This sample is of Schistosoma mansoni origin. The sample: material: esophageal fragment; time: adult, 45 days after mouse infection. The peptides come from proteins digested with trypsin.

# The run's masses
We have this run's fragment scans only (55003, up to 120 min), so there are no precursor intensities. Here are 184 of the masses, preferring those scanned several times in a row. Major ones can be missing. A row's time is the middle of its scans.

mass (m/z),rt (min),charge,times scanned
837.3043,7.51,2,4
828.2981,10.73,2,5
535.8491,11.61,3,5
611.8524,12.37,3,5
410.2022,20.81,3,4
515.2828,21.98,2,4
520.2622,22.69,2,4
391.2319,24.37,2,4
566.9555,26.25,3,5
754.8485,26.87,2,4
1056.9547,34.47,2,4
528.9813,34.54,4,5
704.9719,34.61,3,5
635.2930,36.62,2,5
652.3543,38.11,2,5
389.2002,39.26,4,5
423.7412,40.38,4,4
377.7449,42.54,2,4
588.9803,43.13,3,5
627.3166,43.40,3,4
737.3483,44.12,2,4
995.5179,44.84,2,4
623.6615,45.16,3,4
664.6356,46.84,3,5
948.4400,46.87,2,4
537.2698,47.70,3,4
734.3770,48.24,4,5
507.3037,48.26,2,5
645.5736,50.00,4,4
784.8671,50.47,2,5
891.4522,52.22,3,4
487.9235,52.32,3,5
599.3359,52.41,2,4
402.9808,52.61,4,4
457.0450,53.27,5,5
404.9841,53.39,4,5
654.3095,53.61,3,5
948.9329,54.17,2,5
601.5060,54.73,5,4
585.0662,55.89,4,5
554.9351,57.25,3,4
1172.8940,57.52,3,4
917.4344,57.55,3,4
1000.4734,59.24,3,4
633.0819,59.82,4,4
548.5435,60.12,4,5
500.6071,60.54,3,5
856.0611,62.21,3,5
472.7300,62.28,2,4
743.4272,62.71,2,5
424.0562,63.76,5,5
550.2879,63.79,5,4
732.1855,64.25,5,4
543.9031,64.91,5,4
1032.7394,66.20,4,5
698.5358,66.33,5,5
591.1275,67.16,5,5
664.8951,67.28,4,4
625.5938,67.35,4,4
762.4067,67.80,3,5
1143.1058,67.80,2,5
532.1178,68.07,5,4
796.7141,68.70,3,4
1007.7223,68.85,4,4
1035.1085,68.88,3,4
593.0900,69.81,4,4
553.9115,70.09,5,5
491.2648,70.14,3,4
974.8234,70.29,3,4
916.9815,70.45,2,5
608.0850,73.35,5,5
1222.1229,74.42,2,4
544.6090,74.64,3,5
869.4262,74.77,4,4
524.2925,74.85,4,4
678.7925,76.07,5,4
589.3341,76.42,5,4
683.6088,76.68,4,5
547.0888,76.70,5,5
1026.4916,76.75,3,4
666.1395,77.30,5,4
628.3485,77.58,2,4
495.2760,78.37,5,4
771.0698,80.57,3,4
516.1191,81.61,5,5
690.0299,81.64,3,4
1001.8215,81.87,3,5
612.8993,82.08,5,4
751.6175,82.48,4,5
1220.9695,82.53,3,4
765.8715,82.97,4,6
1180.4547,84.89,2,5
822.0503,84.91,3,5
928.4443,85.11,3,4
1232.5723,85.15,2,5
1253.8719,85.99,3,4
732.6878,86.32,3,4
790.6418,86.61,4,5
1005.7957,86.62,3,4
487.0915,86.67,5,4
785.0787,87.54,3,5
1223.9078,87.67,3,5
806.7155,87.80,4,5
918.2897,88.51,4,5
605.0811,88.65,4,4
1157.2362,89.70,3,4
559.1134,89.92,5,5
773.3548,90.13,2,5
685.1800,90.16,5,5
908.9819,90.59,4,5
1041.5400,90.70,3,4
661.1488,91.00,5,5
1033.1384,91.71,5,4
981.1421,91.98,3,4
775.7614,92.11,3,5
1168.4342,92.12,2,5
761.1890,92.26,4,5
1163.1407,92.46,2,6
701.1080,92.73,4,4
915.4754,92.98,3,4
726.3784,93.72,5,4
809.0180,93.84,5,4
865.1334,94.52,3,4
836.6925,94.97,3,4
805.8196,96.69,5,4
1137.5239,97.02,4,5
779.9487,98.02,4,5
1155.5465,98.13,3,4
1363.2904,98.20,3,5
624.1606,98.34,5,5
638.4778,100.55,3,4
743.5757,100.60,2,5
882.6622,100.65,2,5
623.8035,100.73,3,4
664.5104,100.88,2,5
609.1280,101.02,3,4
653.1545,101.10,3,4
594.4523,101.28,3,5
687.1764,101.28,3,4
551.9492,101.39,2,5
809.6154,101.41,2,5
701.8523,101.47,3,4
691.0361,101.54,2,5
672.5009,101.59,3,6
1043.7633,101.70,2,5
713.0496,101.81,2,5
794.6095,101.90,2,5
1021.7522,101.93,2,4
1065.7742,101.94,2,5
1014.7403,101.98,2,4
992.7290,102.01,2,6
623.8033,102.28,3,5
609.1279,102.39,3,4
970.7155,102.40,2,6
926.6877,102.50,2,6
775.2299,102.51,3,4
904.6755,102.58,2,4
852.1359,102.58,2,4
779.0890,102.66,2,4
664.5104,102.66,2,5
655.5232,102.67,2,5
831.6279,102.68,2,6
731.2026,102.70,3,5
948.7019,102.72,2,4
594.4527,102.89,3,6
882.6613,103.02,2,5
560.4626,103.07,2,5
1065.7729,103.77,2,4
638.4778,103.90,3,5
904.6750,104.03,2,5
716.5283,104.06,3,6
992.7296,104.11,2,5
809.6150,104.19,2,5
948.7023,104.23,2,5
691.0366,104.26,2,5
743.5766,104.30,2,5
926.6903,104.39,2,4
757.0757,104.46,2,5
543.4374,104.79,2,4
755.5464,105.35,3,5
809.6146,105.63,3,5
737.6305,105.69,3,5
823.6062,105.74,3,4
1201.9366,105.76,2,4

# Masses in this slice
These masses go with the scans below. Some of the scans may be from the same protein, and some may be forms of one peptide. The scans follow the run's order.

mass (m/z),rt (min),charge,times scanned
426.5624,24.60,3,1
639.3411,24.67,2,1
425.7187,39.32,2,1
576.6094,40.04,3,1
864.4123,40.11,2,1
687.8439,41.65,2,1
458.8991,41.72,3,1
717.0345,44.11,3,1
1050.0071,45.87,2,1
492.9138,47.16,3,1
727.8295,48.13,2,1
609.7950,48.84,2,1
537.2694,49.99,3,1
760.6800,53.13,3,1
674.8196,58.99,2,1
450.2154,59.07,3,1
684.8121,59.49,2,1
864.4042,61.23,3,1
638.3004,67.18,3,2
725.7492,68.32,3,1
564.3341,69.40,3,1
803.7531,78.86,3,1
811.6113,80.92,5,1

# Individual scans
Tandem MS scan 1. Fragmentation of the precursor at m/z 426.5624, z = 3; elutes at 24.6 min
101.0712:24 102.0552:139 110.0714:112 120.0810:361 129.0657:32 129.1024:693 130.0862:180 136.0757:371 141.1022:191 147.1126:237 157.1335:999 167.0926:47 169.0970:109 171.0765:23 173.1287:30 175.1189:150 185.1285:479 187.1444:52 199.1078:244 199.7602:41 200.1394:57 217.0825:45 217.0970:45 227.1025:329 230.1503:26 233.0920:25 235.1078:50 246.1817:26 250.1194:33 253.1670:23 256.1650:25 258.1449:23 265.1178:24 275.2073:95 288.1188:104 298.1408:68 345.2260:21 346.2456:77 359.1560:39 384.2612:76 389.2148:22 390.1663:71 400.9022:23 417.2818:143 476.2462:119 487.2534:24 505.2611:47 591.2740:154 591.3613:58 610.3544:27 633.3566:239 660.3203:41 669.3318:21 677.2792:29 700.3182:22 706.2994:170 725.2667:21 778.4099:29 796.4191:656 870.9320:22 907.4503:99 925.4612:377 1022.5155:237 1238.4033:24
Labelled peaks: y1 = 147.1126, y2 = 275.2073, y3 = 346.2456, y4 = 417.2818, y6 = 633.3566, y7 = 796.4191, y8 = 925.4612, y9 = 1022.5155, b2 = 185.1285, b3 = 256.1650, y1-H2O = 129.1024, y1-NH3 = 130.0862, y7-H2O = 778.4099, y8-H2O = 907.4503, a2 = 157.1335, int AP-CO = 141.1022, int AP = 169.0970, int PE-CO = 199.1078, int AK = 200.1394, int SE = 217.0825, int PE = 227.1025, int SEA = 288.1188, int APE = 298.1408, int SEAA = 359.1560, int PEY = 390.1663, int PEYSEA = 677.2792, Imm-E = 102.0552, Imm-Y = 136.0757
Top hit: ALAPEYSEAAKK (high)
Source protein: Protein disulfide-isomerase (G4LYC3)

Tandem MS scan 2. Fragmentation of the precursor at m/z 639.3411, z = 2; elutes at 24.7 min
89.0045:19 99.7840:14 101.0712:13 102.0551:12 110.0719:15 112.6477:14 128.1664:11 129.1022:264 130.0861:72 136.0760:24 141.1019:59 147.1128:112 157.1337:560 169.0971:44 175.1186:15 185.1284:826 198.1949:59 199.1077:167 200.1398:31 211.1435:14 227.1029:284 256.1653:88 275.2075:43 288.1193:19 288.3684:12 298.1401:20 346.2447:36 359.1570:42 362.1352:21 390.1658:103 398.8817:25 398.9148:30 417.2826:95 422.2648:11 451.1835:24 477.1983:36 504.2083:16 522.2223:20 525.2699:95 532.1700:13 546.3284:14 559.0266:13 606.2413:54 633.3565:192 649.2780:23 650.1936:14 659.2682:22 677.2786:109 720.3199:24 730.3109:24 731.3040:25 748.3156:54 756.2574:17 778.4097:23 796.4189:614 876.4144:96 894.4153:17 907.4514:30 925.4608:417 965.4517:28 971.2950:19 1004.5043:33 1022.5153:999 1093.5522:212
The same neutral mass as scan 1, in a different charge state and at about the same time. Shared peaks include that scan's y1, y2, y3, y4, y6, y7, y8 and y9.
Labelled peaks: y1 = 147.1128, y2 = 275.2075, y3 = 346.2447, y4 = 417.2826, y5 = 546.3284, y6 = 633.3565, y7 = 796.4189, y8 = 925.4608, y9 = 1022.5153, y10 = 1093.5522, b2 = 185.1284, b3 = 256.1653, y1-H2O = 129.1022, y1-NH3 = 130.0861, y7-H2O = 778.4097, y8-H2O = 907.4514, y9-H2O = 1004.5043, a2 = 157.1337, int AP-CO = 141.1019, int AP = 169.0971, int PE-CO = 199.1077, int AK = 200.1398, int PE = 227.1029, int SEA = 288.1193, int APE = 298.1401, int SEAA = 359.1570, int PEY = 390.1658, int YSEA = 451.1835, int PEYS = 477.1983, int PEYSE = 606.2413, int PEYSEA = 677.2786, Imm-E = 102.0551, Imm-Y = 136.0760
Top hit: ALAPEYSEAAKK (high)
Source protein: Protein disulfide-isomerase (G4LYC3)

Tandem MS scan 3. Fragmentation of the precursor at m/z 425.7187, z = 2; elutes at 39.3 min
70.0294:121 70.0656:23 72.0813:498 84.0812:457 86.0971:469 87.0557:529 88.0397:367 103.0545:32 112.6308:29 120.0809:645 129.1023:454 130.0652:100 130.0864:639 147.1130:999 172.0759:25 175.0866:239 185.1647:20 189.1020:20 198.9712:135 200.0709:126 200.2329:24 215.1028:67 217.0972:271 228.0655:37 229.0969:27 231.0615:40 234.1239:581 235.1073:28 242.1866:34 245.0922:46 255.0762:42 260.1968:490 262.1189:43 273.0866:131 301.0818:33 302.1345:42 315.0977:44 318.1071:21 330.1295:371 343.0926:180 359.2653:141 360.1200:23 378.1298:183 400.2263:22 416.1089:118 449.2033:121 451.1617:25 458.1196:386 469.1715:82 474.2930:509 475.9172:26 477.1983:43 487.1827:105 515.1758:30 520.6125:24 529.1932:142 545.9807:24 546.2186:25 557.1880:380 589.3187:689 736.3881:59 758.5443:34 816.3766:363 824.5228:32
Labelled peaks: y1 = 147.1130, y2 = 260.1968, y3 = 359.2653, y4 = 474.2930, y5 = 589.3187, y6 = 736.3881, b2 = 262.1189, y1-H2O = 129.1023, y1-NH3 = 130.0864, y2-H2O = 242.1866, b2-NH3 = 245.0922, b3-NH3 = 360.1200, a1 = 87.0557, a2 = 234.1239, int DV = 215.1028, int DD = 231.0615, int DDV = 330.1295, int FDD = 378.1298, int FDDV = 477.1983, Imm-V = 72.0813, Imm-K-NH3 = 84.0812, Imm-L/I = 86.0971, Imm-D = 88.0397, Imm-F = 120.0809
Top hit: NFDDVIK (high)
Source protein: Protein disulfide-isomerase (G4LYC3)

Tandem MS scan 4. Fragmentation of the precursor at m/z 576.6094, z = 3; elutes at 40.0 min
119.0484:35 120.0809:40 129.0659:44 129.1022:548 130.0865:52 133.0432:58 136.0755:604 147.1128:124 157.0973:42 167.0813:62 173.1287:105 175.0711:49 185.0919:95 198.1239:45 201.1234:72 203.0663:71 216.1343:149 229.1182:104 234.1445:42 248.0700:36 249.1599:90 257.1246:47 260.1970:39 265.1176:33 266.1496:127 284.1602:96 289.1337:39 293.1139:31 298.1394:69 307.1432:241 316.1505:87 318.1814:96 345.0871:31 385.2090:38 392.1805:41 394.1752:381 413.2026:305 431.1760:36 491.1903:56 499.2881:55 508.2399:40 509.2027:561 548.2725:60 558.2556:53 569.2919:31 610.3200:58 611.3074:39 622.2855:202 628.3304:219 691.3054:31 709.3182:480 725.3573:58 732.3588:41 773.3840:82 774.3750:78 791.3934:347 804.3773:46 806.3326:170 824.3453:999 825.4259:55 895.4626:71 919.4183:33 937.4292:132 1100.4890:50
Labelled peaks: y1 = 147.1128, y2 = 307.1432, y3 = 394.1752, y4 = 509.2027, y5 = 622.2855, y6 = 709.3182, y7 = 824.3453, y8 = 937.4292, y9 = 1100.4890, b2 = 216.1343, b3^2 = 157.0973, b5 = 499.2881, b6 = 628.3304, b7 = 791.3934, b11^2 = 610.3200, y1-H2O = 129.1022, y1-NH3 = 130.0865, y2-H2O = 289.1337, y4-H2O = 491.1903, y6-H2O = 691.3054, y7-H2O = 806.3326, y8-H2O = 919.4183, b2-H2O = 198.1239, b6-NH3 = 611.3074, b7-H2O = 773.3840, int PS-H2O = 167.0813, int SL-CO = 173.1287, int DS-CO = 175.0711, int PS = 185.0919, int SL = 201.1234, int DS = 203.0663, int VE = 229.1182, int SC(+57.02) = 248.0700, int EY-CO = 265.1176, int PSV-H2O = 266.1496, int PSV = 284.1602, int EY = 293.1139, int SVE-H2O = 298.1394, int SVE = 316.1505, int VEY = 392.1805, int PSVE = 413.2026, int DSLD = 431.1760, Imm-C(cam) = 133.0432, Imm-Y = 136.0755
Top hit: SKPSVEYIDSLDSC(+57.02)K (high)
Source protein: Protein disulfide-isomerase (G4LYC3)

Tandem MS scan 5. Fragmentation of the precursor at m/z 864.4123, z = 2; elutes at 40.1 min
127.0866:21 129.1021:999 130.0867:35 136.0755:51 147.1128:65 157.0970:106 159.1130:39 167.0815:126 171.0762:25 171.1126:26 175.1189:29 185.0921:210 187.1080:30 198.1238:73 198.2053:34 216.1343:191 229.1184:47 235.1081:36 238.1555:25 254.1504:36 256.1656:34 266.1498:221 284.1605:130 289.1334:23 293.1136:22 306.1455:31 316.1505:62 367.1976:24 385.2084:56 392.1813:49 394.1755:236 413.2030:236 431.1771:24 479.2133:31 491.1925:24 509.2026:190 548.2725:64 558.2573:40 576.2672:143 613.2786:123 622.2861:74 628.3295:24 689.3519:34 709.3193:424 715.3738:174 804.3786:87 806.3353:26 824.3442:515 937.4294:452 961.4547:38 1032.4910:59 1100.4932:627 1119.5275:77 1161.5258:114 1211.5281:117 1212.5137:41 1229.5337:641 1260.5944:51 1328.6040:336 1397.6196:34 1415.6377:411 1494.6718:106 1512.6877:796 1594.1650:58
Same neutral mass as scan 4, at another charge and at about the same time. Recurring here: that scan's y1, y3, y4, y5, y6, y7, y8 and y9.
Labelled peaks: y1 = 147.1128, y3 = 394.1755, y4 = 509.2026, y5 = 622.2861, y6 = 709.3193, y7 = 824.3442, y8 = 937.4294, y9 = 1100.4932, y10 = 1229.5337, y11 = 1328.6040, y12 = 1415.6377, y13 = 1512.6877, b2 = 216.1343, b6 = 628.3295, y1-H2O = 129.1021, y1-NH3 = 130.0867, y2-H2O = 289.1334, y4-H2O = 491.1925, y7-H2O = 806.3353, y10-H2O = 1211.5281, y10-NH3 = 1212.5137, y12-H2O = 1397.6196, y13-H2O = 1494.6718, b2-H2O = 198.1238, int PS-CO = 157.0970, int SV-CO = 159.1130, int PS-H2O = 167.0815, int PS = 185.0921, int SV = 187.1080, int VE = 229.1184, int PSV-H2O = 266.1498, int PSV = 284.1605, int EY = 293.1136, int SVE = 316.1505, int VEY = 392.1813, int PSVE = 413.2030, int DSLD = 431.1771, int SVEY = 479.2133, int PSVEY = 576.2672, int PSVEYI = 689.3519, Imm-Y = 136.0755
Top hit: SKPSVEYIDSLDSC(+57.02)K (high)
Source protein: Protein disulfide-isomerase (G4LYC3)

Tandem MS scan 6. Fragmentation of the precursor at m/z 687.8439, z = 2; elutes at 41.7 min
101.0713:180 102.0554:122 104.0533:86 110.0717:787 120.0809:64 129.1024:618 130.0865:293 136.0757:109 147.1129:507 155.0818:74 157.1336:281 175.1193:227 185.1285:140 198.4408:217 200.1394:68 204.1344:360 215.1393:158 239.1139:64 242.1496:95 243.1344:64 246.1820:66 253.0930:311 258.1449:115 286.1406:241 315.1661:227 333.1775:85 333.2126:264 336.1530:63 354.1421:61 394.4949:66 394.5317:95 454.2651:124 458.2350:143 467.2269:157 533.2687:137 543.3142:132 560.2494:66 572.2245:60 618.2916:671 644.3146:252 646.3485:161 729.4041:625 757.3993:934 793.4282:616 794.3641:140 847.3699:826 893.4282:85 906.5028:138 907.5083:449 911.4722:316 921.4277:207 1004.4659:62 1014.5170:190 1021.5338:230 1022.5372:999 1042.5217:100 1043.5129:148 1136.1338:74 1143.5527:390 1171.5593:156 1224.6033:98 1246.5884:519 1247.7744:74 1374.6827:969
Labelled peaks: y1 = 147.1129, y2 = 204.1344, y3 = 333.1775, y6 = 618.2916, b4 = 458.2350, b5 = 644.3146, b6 = 757.3993, b8 = 911.4722, b9 = 1042.5217, b10 = 1171.5593, y1-H2O = 129.1024, y1-NH3 = 130.0865, y3-H2O = 315.1661, a6 = 729.4041, a9 = 1014.5170, p = 1374.6827, Imm-E = 102.0554, Imm-M = 104.0533
Top hit: RATEWLPGMEGK (high)
Source protein: ATP-dependent 6-phosphofructokinase (G4VKA6)

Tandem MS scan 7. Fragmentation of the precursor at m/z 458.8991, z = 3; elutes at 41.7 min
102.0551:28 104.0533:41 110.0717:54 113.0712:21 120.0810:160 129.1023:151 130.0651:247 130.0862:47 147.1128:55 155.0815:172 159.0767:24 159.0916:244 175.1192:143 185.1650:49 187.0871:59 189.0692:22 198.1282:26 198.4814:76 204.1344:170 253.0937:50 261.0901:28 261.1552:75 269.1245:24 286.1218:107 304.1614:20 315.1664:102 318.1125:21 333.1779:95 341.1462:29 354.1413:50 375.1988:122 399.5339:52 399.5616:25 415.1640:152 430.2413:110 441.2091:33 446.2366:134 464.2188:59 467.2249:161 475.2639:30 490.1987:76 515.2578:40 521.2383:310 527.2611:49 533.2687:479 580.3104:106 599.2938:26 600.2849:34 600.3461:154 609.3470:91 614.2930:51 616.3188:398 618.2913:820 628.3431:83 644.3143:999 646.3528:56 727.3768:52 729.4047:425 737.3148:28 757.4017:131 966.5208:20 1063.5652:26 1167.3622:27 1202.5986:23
Same neutral mass as scan 6, in a different charge state and at about the same time. The peaks in common include that scan's b5, b6, y1, y2, y3 and y6.
Labelled peaks: y1 = 147.1128, y2 = 204.1344, y3 = 333.1779, y4 = 464.2188, y5 = 521.2383, y6 = 618.2913, b5 = 644.3143, b6 = 757.4017, y1-H2O = 129.1023, y1-NH3 = 130.0862, y3-H2O = 315.1664, y6-H2O = 600.2849, b4-NH3 = 441.2091, a5 = 616.3188, a6 = 729.4047, int PG = 155.0815, int GM = 189.0692, int ME = 261.0901, int PGM = 286.1218, int GME = 318.1125, int PGME = 415.1640, Imm-E = 102.0551, Imm-M = 104.0533, Imm-W = 159.0916
Top hit: RATEWLPGMEGK (high)
Source protein: ATP-dependent 6-phosphofructokinase (G4VKA6)
Probably mixed in: LTHDIFISAAER, charge 3, m/z 458.25; its peaks: y1 = 175.1192, y2 = 304.1614, y3 = 375.1988, y4 = 446.2366, b4 = 467.2249, y5 = 533.2687, b5 = 580.3104, y6 = 646.3528, b6 = 727.3768

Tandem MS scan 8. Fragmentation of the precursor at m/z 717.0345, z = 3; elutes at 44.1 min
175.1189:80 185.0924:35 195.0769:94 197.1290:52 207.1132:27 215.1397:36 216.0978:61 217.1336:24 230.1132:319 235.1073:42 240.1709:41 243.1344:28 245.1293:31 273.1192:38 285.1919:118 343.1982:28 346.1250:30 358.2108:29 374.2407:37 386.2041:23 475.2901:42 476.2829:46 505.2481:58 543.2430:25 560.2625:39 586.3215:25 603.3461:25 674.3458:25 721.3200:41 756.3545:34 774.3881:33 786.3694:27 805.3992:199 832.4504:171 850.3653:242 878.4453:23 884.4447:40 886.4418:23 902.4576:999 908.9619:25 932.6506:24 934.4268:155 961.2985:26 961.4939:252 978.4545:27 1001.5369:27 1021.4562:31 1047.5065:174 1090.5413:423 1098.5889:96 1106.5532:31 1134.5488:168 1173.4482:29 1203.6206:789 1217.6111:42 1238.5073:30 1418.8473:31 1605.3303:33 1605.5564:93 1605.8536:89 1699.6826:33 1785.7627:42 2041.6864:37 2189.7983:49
Labelled peaks: y4 = 374.2407, y5 = 475.2901, y6 = 603.3461, y8 = 805.3992, y9 = 902.4576, b2 = 285.1919, b9 = 1134.5488, y6-NH3 = 586.3215, a9 = 1106.5532, int TGA = 230.1132, int SEE = 346.1250, int PFL = 358.2108, int PFLM(+15.99) = 505.2481, int PFLM(+15.99)SE = 721.3200
Top hit: (+57.02)-VKPFLM(+15.99)SEEIPSDQTGAVK (very low) or (+57.02)-VKP(+15.99)FLMSEEIPSDQTGAVK (very low)
Source protein: Protein disulfide-isomerase (G4LYC3), if the peptide is right

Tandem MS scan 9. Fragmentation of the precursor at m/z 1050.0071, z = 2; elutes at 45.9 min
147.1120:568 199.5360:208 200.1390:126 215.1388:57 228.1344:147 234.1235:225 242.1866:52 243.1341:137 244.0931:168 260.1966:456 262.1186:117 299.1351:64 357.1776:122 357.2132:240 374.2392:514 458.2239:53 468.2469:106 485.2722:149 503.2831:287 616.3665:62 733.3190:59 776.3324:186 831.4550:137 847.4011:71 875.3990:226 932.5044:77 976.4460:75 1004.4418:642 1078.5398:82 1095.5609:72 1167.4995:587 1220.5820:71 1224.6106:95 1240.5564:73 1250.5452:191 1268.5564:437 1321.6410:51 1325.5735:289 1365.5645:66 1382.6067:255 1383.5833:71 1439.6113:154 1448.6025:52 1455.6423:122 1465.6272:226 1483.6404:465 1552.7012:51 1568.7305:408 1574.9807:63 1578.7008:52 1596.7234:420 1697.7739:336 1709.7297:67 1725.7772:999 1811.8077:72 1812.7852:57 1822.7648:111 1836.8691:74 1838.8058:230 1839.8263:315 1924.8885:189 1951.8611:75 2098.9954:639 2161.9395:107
Labelled peaks: y1 = 147.1120, y2 = 260.1966, y3 = 374.2392, y4 = 503.2831, y5 = 616.3665, y8 = 831.4550, y9 = 932.5044, y10 = 1095.5609, y11 = 1224.6106, b2 = 262.1186, b6 = 776.3324, b7 = 875.3990, b8 = 1004.4418, b9 = 1167.4995, b10 = 1268.5564, b11 = 1325.5735, b12 = 1382.6067, b13 = 1483.6404, b14 = 1596.7234, b15 = 1725.7772, b16 = 1839.8263, y2-H2O = 242.1866, y3-NH3 = 357.2132, y4-H2O = 485.2722, y10-NH3 = 1078.5398, b10-H2O = 1250.5452, b12-NH3 = 1365.5645, b13-H2O = 1465.6272, b13-H2O^2 = 733.3190, a2 = 234.1235, a7 = 847.4011, a8 = 976.4460, a10 = 1240.5564, a13 = 1455.6423, a14 = 1568.7305, a15 = 1697.7739, a16 = 1811.8077, p = 2098.9954, int NL-CO = 200.1390, int TL = 215.1388, int NL = 228.1344, int LE = 243.1341, int EN = 244.0931, int LEN = 357.1776, int TLEN = 458.2239
Top hit: NFDENRVEYTGGTLENLK (high)
Source protein: Protein disulfide-isomerase (G4LYC3)

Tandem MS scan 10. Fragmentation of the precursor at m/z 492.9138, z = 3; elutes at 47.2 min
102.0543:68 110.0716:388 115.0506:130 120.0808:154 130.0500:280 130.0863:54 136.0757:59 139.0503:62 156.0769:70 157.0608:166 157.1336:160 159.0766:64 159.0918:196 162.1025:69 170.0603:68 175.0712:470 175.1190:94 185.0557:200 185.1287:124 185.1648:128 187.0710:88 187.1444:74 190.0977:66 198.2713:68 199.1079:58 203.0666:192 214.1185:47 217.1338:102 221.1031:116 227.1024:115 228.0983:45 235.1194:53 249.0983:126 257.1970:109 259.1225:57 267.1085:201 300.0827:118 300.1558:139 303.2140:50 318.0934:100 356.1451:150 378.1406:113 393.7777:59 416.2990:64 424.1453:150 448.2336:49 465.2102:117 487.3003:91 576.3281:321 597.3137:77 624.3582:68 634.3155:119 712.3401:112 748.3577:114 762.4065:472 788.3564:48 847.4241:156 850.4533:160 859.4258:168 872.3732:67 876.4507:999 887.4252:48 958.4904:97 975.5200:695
Labelled peaks: y2 = 303.2140, y3 = 416.2990, y4 = 576.3281, y5 = 762.4065, y6 = 876.4507, y7 = 975.5200, b2 = 203.0666, b3 = 318.0934, y1-NH3 = 130.0863, y6-NH3 = 859.4258, y7-NH3 = 958.4904, b2-H2O = 185.0557, b3-H2O = 300.0827, a2 = 175.0712, int AI-CO = 157.1336, int DA-CO = 159.0766, int AI = 185.1287, int DA = 187.0710, int VN = 214.1185, int DAI = 300.1558, Imm-W = 159.0918
Top hit: DSDAIVNWC(+57.02)LRK (high)
Source protein: Protein disulfide-isomerase (G4LYC3)

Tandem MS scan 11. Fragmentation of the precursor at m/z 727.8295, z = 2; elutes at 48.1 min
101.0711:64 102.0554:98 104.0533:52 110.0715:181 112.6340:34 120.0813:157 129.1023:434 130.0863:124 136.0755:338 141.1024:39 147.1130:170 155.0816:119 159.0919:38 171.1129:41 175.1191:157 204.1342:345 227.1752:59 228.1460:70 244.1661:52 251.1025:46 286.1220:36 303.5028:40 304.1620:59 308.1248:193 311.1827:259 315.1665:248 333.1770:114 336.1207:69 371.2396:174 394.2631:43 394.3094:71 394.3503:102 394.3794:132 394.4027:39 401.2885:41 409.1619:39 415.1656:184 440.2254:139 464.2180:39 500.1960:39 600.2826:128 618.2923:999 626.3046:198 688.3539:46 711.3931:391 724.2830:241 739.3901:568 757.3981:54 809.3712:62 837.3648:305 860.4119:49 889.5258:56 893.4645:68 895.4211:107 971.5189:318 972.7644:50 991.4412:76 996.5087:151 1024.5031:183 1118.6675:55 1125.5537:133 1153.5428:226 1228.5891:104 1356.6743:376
Against scan 7, this peptide measures about 79.97 Da heavier. The peaks in common include that scan's y1, y2, y3, y4 and y6. Moved by the same mass: scan 7's b5 to 724.2830, b6 to 837.3648.
Labelled peaks: y1 = 147.1130, y2 = 204.1342, y3 = 333.1770, y4 = 464.2180, y6 = 618.2923, b2 = 228.1460, b3 = 409.1619, b5 = 724.2830, b6 = 837.3648, b8 = 991.4412, y1-H2O = 129.1023, y1-NH3 = 130.0863, y3-H2O = 315.1665, y6-H2O = 600.2826, b3-H3PO4 = 311.1827, b4-H3PO4 = 440.2254, b5-H3PO4 = 626.3046, b6-H3PO4 = 739.3901, b8-H3PO4 = 893.4645, b9-H3PO4 = 1024.5031, b10-H3PO4 = 1153.5428, a6 = 809.3712, int PG = 155.0816, int PGM = 286.1220, int PGME = 415.1656, Imm-E = 102.0554, Imm-M = 104.0533, Imm-W = 159.0919
Top hit: RAT(+79.97)EWLPGMEGK (high)
Source protein: ATP-dependent 6-phosphofructokinase (G4VKA6)

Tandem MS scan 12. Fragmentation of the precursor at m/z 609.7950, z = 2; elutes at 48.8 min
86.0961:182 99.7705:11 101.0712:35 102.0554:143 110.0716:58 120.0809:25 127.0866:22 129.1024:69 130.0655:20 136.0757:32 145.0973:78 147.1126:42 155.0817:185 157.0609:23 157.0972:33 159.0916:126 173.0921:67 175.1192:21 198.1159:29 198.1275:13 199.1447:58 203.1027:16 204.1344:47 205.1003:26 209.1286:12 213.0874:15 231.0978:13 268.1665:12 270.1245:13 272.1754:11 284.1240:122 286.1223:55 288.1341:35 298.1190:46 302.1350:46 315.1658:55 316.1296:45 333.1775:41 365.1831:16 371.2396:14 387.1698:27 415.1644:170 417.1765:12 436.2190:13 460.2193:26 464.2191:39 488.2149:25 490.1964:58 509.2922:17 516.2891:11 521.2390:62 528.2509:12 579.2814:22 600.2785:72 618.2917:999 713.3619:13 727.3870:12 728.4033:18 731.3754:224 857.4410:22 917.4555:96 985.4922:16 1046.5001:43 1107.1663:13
Compared with scan 6, the neutral mass is about 156.10 Da lighter. The peaks in common include that scan's y1, y2, y3 and y6. Moved by the same mass: that scan's b4 to 302.1350 (b3 here), b5 to 488.2149 (b4 here).
Labelled peaks: y1 = 147.1126, y2 = 204.1344, y3 = 333.1775, y4 = 464.2191, y5 = 521.2390, y6 = 618.2917, y7 = 731.3754, y8 = 917.4555, y9 = 1046.5001, b2 = 173.0921, b3 = 302.1350, b4 = 488.2149, y1-H2O = 129.1024, y3-H2O = 315.1658, y6-H2O = 600.2785, y7-H2O = 713.3619, b2-H2O = 155.0817, b3-H2O = 284.1240, a2 = 145.0973, a4 = 460.2193, int TE-CO = 203.1027, int TE-H2O = 213.0874, int TE = 231.0978, int LPG = 268.1665, int PGM = 286.1223, int EW-CO = 288.1341, int EW-H2O = 298.1190, int EW = 316.1296, int PGME = 415.1644, int TEW = 417.1765, Imm-L/I = 86.0961, Imm-E = 102.0554, Imm-W = 159.0916
Top hit: ATEWLPGMEGK (high)
Source protein: ATP-dependent 6-phosphofructokinase (G4VKA6)

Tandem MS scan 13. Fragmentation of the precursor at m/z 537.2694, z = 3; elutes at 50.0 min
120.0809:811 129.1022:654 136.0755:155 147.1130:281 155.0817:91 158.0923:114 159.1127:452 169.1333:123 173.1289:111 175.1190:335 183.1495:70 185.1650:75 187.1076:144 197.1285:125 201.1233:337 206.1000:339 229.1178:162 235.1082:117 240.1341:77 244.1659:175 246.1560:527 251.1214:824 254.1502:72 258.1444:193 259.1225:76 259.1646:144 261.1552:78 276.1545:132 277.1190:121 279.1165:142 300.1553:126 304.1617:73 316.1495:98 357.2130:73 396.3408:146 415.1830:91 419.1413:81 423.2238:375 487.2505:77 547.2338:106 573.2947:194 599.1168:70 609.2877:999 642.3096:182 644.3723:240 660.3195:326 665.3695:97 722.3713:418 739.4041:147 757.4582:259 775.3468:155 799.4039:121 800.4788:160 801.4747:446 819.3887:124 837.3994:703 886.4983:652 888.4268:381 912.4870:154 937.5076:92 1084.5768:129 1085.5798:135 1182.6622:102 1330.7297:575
Labelled peaks: y1 = 147.1130, y2 = 276.1545, y3 = 423.2238, y5 = 609.2877, y6 = 722.3713, y7 = 837.3994, b3 = 357.2130, b6 = 660.3195, b8 = 888.4268, y1-H2O = 129.1022, y2-H2O = 258.1444, y7-H2O = 819.3887, b6-H2O = 642.3096, int DLA = 300.1553, int DSL = 316.1495, int DLAD = 415.1830, int DTDS = 419.1413, Imm-F = 120.0809
Top hit: IKDTDSLDLADFEK (high)
Source protein: Protein disulfide-isomerase (G4LYC3)

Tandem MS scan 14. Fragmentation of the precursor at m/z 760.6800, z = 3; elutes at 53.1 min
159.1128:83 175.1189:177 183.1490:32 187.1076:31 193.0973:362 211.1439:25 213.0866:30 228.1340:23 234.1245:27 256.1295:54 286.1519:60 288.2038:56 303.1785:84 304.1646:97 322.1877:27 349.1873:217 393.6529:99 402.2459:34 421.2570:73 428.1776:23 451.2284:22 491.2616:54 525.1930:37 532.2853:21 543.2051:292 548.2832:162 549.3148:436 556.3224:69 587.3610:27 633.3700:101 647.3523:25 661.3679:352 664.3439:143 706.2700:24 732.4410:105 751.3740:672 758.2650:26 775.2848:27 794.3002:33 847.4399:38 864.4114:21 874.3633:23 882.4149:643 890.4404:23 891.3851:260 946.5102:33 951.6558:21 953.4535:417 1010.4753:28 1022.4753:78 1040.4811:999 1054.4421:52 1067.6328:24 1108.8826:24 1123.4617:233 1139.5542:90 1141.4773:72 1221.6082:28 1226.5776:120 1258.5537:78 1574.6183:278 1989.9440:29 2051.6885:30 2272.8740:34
Labelled peaks: y1 = 175.1189, y2 = 303.1785, y3 = 402.2459, y4 = 549.3148, y5 = 664.3439, y6 = 751.3740, y7 = 882.4149, y8 = 953.4535, y9 = 1040.4811, y10 = 1139.5542, y11 = 1226.5776, b2 = 349.1873, b7 = 891.3851, b8 = 1054.4421, b9 = 1141.4773, y2-NH3 = 286.1519, y4-NH3 = 532.2853, y7-H2O = 864.4114, y9-H2O = 1022.4753, b7-NH3 = 874.3633, b9-H2O = 1123.4617, a1 = 193.0973, int SV-CO = 159.1128, int SV = 187.1076, int PD = 213.0866, int VQ = 228.1340, int PDTN = 428.1776, int PDTND = 543.2051, int PDTNDY = 706.2700
Top hit: (+57.02)-YKPDTNDYSVSAMSDFVQR (medium) or YK(+57.02)PDTNDYSVSAMSDFVQR (very low)
Source protein: Protein disulfide-isomerase (G4LYC3), if the peptide is right

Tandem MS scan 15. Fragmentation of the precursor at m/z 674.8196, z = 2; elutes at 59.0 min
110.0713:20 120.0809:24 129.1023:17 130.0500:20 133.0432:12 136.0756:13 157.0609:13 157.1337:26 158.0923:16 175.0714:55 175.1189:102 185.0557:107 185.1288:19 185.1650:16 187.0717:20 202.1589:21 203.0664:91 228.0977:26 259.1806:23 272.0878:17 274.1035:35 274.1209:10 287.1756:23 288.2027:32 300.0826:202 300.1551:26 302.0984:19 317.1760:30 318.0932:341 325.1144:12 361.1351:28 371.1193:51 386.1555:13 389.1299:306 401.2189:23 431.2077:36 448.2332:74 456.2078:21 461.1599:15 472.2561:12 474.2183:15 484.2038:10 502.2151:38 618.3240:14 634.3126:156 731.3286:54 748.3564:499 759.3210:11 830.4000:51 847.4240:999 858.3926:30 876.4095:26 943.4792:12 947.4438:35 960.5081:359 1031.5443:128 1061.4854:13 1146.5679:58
Against scan 10, the neutral mass is about 128.09 Da lighter. Shared peaks include that scan's b2 and b3. Shifted by that mass: scan 10's y2 to 175.1189 (y1 here), y3 to 288.2027 (y2 here), y4 to 448.2332 (y3 here), y5 to 634.3126 (y4 here), y6 to 748.3564 (y5 here).
Labelled peaks: y1 = 175.1189, y2 = 288.2027, y3 = 448.2332, y4 = 634.3126, y5 = 748.3564, y6 = 847.4240, y7 = 960.5081, y8 = 1031.5443, y9 = 1146.5679, b2 = 203.0664, b3 = 318.0932, b4 = 389.1299, b5 = 502.2151, y1-NH3 = 158.0923, y3-NH3 = 431.2077, y5-NH3 = 731.3286, y6-NH3 = 830.4000, y7-NH3 = 943.4792, b2-H2O = 185.0557, b3-H2O = 300.0826, b4-H2O = 371.1193, b5-H2O = 484.2038, a2 = 175.0714, a4 = 361.1351, a5 = 474.2183, int AI-CO = 157.1337, int AI = 185.1288, int DA = 187.0717, int SDA = 274.1035, int C(+57.02)L = 274.1209, int DAI = 300.1551, int NWC(+57.02) = 461.1599, Imm-C(cam) = 133.0432
Top hit: DSDAIVNWC(+57.02)LR (high)
Source protein: Protein disulfide-isomerase (G4LYC3)

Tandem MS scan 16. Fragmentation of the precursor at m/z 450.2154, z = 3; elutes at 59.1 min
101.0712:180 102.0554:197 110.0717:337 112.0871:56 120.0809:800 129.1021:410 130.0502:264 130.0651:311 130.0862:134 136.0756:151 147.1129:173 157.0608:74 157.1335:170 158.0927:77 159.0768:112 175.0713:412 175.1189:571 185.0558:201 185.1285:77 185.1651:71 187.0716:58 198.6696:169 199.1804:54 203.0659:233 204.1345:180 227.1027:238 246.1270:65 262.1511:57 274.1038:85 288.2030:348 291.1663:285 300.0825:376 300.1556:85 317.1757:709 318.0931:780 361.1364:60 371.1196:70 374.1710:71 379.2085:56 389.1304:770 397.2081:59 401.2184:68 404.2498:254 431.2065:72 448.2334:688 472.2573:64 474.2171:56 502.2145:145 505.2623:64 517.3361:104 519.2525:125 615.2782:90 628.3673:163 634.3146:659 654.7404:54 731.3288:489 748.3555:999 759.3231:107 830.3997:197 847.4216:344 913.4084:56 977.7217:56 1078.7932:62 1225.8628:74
The same neutral mass as scan 15, at another charge and at about the same time. The peaks in common include that scan's b4, b5, y1, y2, y3, y4, y5 and y6.
Labelled peaks: y1 = 175.1189, y2 = 288.2030, y3 = 448.2334, y4 = 634.3146, y5 = 748.3555, y6 = 847.4216, b2 = 203.0659, b3 = 318.0931, b4 = 389.1304, b5 = 502.2145, y1-NH3 = 158.0927, y3-NH3 = 431.2065, y5-NH3 = 731.3288, y6-NH3 = 830.3997, b2-H2O = 185.0558, b3-H2O = 300.0825, b4-H2O = 371.1196, a2 = 175.0713, a4 = 361.1364, a5 = 474.2171, int AI-CO = 157.1335, int DA-CO = 159.0768, int AI = 185.1285, int DA = 187.0716, int SDA = 274.1038, int DAI = 300.1556, Imm-R-NH3 = 112.0871
Top hit: DSDAIVNWC(+57.02)LR (high)
Source protein: Protein disulfide-isomerase (G4LYC3)

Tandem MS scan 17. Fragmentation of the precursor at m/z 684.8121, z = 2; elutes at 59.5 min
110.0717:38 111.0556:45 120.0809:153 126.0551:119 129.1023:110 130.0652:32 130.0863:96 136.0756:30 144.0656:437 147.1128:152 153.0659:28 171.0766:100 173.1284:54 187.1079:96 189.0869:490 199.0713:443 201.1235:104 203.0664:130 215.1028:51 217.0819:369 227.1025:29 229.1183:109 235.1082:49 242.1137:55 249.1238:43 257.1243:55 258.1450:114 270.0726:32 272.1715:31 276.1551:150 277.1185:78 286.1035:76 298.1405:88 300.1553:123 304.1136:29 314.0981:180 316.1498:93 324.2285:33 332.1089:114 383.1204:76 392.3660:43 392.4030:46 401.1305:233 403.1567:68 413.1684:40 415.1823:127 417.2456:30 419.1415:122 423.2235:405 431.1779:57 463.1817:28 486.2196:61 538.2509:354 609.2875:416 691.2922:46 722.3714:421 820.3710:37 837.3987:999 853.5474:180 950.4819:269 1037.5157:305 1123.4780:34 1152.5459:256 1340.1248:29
Relative to scan 13, this peptide measures about 241.18 Da lighter. Recurring here: scan 13's y1, y2, y3, y5, y6 and y7. Moved by the same mass: that scan's b6 to 419.1415 (b4 here).
Labelled peaks: y1 = 147.1128, y2 = 276.1551, y3 = 423.2235, y4 = 538.2509, y5 = 609.2875, y6 = 722.3714, y7 = 837.3987, y8 = 950.4819, y9 = 1037.5157, y10 = 1152.5459, b2 = 217.0819, b3 = 332.1089, b4 = 419.1415, y1-H2O = 129.1023, y1-NH3 = 130.0863, y2-H2O = 258.1450, y7-NH3 = 820.3710, b2-H2O = 199.0713, b3-H2O = 314.0981, b4-H2O = 401.1305, a2 = 189.0869, a3 = 304.1136, int SL-CO = 173.1284, int SL = 201.1235, int DS = 203.0664, int LD = 229.1183, int FE-CO = 249.1238, int FE = 277.1185, int DSL-H2O = 298.1405, int DLA = 300.1553, int DSL = 316.1498, int DLAD = 415.1823, int DSLD = 431.1779, int ADFE = 463.1817, Imm-F = 120.0809
Top hit: DTDSLDLADFEK (high)
Source protein: Protein disulfide-isomerase (G4LYC3)

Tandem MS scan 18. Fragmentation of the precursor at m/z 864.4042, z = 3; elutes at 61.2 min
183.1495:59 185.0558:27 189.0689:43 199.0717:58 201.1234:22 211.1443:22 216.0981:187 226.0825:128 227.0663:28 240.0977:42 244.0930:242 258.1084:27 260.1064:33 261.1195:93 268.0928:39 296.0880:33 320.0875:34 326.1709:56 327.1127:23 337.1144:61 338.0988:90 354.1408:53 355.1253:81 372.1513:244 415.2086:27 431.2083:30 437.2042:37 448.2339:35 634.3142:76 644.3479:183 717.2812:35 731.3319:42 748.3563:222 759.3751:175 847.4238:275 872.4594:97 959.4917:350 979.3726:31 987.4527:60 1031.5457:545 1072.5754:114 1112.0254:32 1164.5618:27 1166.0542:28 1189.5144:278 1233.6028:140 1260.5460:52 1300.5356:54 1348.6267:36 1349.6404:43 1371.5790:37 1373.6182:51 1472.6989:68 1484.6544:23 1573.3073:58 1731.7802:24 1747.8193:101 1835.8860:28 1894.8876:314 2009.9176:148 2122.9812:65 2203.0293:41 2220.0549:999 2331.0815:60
Against scan 15, this peptide measures about 1242.57 Da heavier. The peaks in common include scan 15's y3, y4, y5, y6 and y8.
Labelled peaks: y3 = 448.2339, y4 = 634.3142, y5 = 748.3563, y6 = 847.4238, y8 = 1031.5457, y10 = 1233.6028, y11 = 1348.6267, y15 = 1747.8193, y16 = 1894.8876, y17 = 2009.9176, y18 = 2122.9812, y19 = 2220.0549, b2 = 244.0930, b3 = 372.1513, y3-NH3 = 431.2083, y5-NH3 = 731.3319, y19-NH3 = 2203.0293, y20-NH3 = 2331.0815, y20-NH3^2 = 1166.0542, b2-H2O = 226.0825, b2-NH3 = 227.0663, b3-H2O = 354.1408, b3-NH3 = 355.1253, a2 = 216.0981, int PI-CO = 183.1495, int PI = 211.1443, int EQ-H2O = 240.0977, int EQ = 258.1084, int PID = 326.1709, y11 isotope = 1349.6404
Top hit: NEQPIDFGGERDSDAIVNWC(+57.02)LR (high)
Source protein: Protein disulfide-isomerase (G4LYC3)

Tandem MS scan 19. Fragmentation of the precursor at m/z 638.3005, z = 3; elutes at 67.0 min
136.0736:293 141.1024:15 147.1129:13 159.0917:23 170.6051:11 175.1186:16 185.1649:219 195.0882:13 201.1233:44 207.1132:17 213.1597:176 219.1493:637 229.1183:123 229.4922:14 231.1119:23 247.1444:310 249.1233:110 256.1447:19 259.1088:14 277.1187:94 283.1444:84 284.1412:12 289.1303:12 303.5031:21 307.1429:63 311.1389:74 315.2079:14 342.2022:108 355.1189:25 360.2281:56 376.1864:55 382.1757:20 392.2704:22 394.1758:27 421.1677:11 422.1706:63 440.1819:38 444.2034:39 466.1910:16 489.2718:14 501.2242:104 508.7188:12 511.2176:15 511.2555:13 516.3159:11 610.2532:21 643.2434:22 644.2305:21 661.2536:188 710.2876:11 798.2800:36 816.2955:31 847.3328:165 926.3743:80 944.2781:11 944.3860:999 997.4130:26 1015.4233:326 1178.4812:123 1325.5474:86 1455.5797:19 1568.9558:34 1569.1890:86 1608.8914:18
Labelled peaks: y1 = 147.1129, y2 = 307.1429, y3 = 444.2034, y4 = 501.2242, y5 = 661.2536, y6 = 847.3328, y7 = 944.3860, y8 = 1015.4233, y9 = 1178.4812, y10 = 1325.5474, b2 = 247.1444, b3 = 360.2281, y2-H2O = 289.1303, y5-NH3 = 644.2305, a2 = 219.1493, int VL-CO = 185.1649, int GH = 195.0882, int VE-CO = 201.1233, int VL = 213.1597, int VE = 229.1183, int EF-CO = 249.1233, int PW-CO = 256.1447, int EF-H2O = 259.1088, int EF = 277.1187, int FY-CO = 283.1444, int PW = 284.1412, int FY = 311.1389, int LVE = 342.2022, int C(+57.02)GH = 355.1189, int VEF = 376.1864, int FYA = 382.1757, int EFY-H2O = 422.1706, int EFY = 440.1819, int LVEF = 489.2718, int EFYA = 511.2176, int PWC(+57.02)GHC(+57.02) = 798.2800, Imm-Y = 136.0736, Imm-W = 159.0917
Top hit: FVLVEFYAPWC(+57.02)GHC(+57.02)K (high)
Source protein: Protein disulfide-isomerase (G4LYC3)

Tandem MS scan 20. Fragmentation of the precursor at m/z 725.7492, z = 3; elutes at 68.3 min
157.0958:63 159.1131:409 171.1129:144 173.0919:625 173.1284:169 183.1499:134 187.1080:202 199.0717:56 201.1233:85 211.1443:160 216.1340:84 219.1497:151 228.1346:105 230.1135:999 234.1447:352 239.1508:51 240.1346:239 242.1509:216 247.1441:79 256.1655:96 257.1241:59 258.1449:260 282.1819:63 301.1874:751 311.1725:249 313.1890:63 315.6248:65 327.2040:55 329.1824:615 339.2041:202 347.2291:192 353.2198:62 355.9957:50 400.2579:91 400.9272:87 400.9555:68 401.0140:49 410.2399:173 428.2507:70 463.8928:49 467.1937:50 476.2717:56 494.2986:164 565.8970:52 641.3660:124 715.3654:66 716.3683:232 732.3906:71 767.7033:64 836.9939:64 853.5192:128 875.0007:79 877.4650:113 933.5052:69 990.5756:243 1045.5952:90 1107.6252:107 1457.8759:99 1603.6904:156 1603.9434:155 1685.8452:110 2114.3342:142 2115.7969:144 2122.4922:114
Labelled peaks: y2 = 234.1447, y3 = 347.2291, y4 = 494.2986, y5 = 641.3660, y7 = 853.5192, y8 = 990.5756, b2 = 173.0919, b3 = 230.1135, b4 = 329.1824, b5 = 428.2507, y2-H2O = 216.1340, b4-H2O = 311.1725, b5-H2O = 410.2399, a4 = 301.1874, a5 = 400.2579, int AGV = 228.1346, int GVV = 256.1655, int AGVV = 327.2040, int PIQ = 339.2041
Top hit: TAGVVFGSPIQKHIVFFLSK (high)
Source protein: Protein disulfide-isomerase (G4LYC3)
Probably mixed in: SVAAVAVTDSEGSQLKPLVISIQQSIEK, charge 4, m/z 725.15; its peaks: b2 = 187.1080, b3 = 258.1449, y4 = 476.2717, y6 = 732.3906, y9 = 1045.5952

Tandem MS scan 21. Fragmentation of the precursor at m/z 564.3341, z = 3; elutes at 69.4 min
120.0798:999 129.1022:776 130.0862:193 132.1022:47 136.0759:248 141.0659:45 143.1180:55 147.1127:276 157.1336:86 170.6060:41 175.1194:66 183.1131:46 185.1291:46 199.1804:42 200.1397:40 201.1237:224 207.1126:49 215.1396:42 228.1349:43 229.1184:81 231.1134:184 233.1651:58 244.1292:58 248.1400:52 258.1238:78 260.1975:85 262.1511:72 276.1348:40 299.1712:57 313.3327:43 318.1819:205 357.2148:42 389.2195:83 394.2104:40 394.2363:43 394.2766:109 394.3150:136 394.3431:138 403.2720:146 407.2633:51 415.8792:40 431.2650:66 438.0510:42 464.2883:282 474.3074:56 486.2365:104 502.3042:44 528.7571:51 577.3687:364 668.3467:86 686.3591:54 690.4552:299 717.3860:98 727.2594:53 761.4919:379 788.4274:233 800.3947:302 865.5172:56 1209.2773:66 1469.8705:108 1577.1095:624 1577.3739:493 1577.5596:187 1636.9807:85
Labelled peaks: y1 = 147.1127, y2 = 260.1975, y3 = 407.2633, y4 = 464.2883, y5 = 577.3687, y6 = 690.4552, y7 = 761.4919, b2 = 276.1348, b3 = 389.2195, y1-H2O = 129.1022, y1-NH3 = 130.0862, b2-H2O = 258.1238, b4-H2O = 486.2365, b6-NH3 = 686.3591, b7-NH3 = 800.3947, a2 = 248.1400, int ANI = 299.1712, int LGF = 318.1819, int IDK = 357.2148, int ILGF = 431.2650, Imm-F = 120.0798
Top hit: QFIDKANIAILGFIK (high)
Source protein: Protein disulfide-isomerase (G4LYC3)

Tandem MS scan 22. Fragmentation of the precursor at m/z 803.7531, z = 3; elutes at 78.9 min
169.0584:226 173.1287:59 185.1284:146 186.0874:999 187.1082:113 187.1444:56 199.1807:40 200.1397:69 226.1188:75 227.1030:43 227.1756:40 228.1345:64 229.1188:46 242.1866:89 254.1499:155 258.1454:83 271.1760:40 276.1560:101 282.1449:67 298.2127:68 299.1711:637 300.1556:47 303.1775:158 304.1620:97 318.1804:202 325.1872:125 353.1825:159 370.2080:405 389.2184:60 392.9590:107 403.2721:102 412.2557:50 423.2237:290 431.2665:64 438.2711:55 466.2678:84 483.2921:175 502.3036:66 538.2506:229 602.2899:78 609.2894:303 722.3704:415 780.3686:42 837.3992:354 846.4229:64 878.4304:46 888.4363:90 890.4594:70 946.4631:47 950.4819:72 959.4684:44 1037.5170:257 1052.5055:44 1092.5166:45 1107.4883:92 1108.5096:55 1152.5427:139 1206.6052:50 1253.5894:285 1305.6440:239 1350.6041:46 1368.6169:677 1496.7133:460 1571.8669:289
Compared with scan 13, the neutral mass is about 799.45 Da heavier. Shared peaks include scan 13's y2, y3, y5, y6 and y7.
Labelled peaks: y2 = 276.1560, y3 = 423.2237, y4 = 538.2506, y5 = 609.2894, y6 = 722.3704, y7 = 837.3992, y8 = 950.4819, y9 = 1037.5170, y10 = 1152.5427, y11 = 1253.5894, y12 = 1368.6169, y13 = 1496.7133, b2 = 186.0874, b3 = 299.1711, b4 = 370.2080, b5 = 483.2921, y2-H2O = 258.1454, y12-H2O = 1350.6041, b2-NH3 = 169.0584, b3-NH3 = 282.1449, b4-NH3 = 353.1825, b5-NH3 = 466.2678, a3 = 271.1760, int IA = 185.1284, int IL-CO = 199.1807, int NI-CO = 200.1397, int IL = 227.1756, int NI = 228.1345, int LD = 229.1188, int IK = 242.1866, int IAI = 298.2127, int DLA = 300.1556, int LGF = 318.1804, int NIAI = 412.2557, int ILGF = 431.2665
Top hit: ANIAILGFIKDTDSLDLADFEK (high)
Source protein: Protein disulfide-isomerase (G4LYC3)

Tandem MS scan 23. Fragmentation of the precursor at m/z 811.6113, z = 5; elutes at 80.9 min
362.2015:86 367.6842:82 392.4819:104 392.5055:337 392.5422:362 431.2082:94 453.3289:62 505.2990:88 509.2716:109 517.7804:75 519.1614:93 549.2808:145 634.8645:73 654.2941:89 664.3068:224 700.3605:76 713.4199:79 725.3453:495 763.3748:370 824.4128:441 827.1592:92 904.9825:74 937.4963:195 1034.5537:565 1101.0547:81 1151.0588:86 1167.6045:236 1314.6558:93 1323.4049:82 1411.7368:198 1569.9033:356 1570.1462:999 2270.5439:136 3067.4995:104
Labelled peaks: y3 = 362.2015, y4 = 509.2716, y6 = 725.3453, y7 = 824.4128, y8 = 937.4963, y9 = 1034.5537, y9^2 = 517.7804
Top hit: NFDENRVEYTGGTLENLKHFIQVESVPLVSEFSQK (low)
Source protein: Protein disulfide-isomerase (G4LYC3), if the peptide is right

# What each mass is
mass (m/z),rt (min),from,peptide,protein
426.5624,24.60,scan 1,ALAPEYSEAAKK,Protein disulfide-isomerase (G4LYC3)
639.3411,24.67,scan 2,ALAPEYSEAAKK,Protein disulfide-isomerase (G4LYC3)
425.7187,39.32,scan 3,NFDDVIK,Protein disulfide-isomerase (G4LYC3)
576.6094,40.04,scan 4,SKPSVEYIDSLDSC(+57.02)K,Protein disulfide-isomerase (G4LYC3)
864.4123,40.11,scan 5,SKPSVEYIDSLDSC(+57.02)K,Protein disulfide-isomerase (G4LYC3)
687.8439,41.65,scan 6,RATEWLPGMEGK,ATP-dependent 6-phosphofructokinase (G4VKA6)
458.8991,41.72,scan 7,RATEWLPGMEGK,ATP-dependent 6-phosphofructokinase (G4VKA6)
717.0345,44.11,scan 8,(+57.02)-VKPFLM(+15.99)SEEIPSDQTGAVK (only a guess),"Protein disulfide-isomerase (G4LYC3), if the peptide is right"
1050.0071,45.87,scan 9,NFDENRVEYTGGTLENLK,Protein disulfide-isomerase (G4LYC3)
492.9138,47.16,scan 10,DSDAIVNWC(+57.02)LRK,Protein disulfide-isomerase (G4LYC3)
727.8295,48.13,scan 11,RAT(+79.97)EWLPGMEGK,ATP-dependent 6-phosphofructokinase (G4VKA6)
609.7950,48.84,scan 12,ATEWLPGMEGK,ATP-dependent 6-phosphofructokinase (G4VKA6)
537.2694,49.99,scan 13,IKDTDSLDLADFEK,Protein disulfide-isomerase (G4LYC3)
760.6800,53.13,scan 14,(+57.02)-YKPDTNDYSVSAMSDFVQR (uncertain),"Protein disulfide-isomerase (G4LYC3), if the peptide is right"
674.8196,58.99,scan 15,DSDAIVNWC(+57.02)LR,Protein disulfide-isomerase (G4LYC3)
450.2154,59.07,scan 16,DSDAIVNWC(+57.02)LR,Protein disulfide-isomerase (G4LYC3)
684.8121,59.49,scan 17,DTDSLDLADFEK,Protein disulfide-isomerase (G4LYC3)
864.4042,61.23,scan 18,NEQPIDFGGERDSDAIVNWC(+57.02)LR,Protein disulfide-isomerase (G4LYC3)
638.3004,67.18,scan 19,FVLVEFYAPWC(+57.02)GHC(+57.02)K,Protein disulfide-isomerase (G4LYC3)
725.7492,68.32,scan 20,TAGVVFGSPIQKHIVFFLSK,Protein disulfide-isomerase (G4LYC3)
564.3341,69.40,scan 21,QFIDKANIAILGFIK,Protein disulfide-isomerase (G4LYC3)
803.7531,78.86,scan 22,ANIAILGFIKDTDSLDLADFEK,Protein disulfide-isomerase (G4LYC3)
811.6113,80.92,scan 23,NFDENRVEYTGGTLENLKHFIQVESVPLVSEFSQK (uncertain),"Protein disulfide-isomerase (G4LYC3), if the peptide is right"

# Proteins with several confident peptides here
- Scans 1, 2, 3, 4, 5, 9, 10, 13, 15, 16, 17, 18, 19, 20, 21 and 22: 13 peptides of Protein disulfide-isomerase (G4LYC3). These scans cover residues 32-38, 42-68, 106-170, 205-222 and 240-259 of its 482 residues. Scans 8, 14 and 23 may belong here too.
- Scans 6, 7, 11 and 12: 2 peptides of ATP-dependent 6-phosphofructokinase (G4VKA6). These scans cover residues 9-20 of its 793 residues.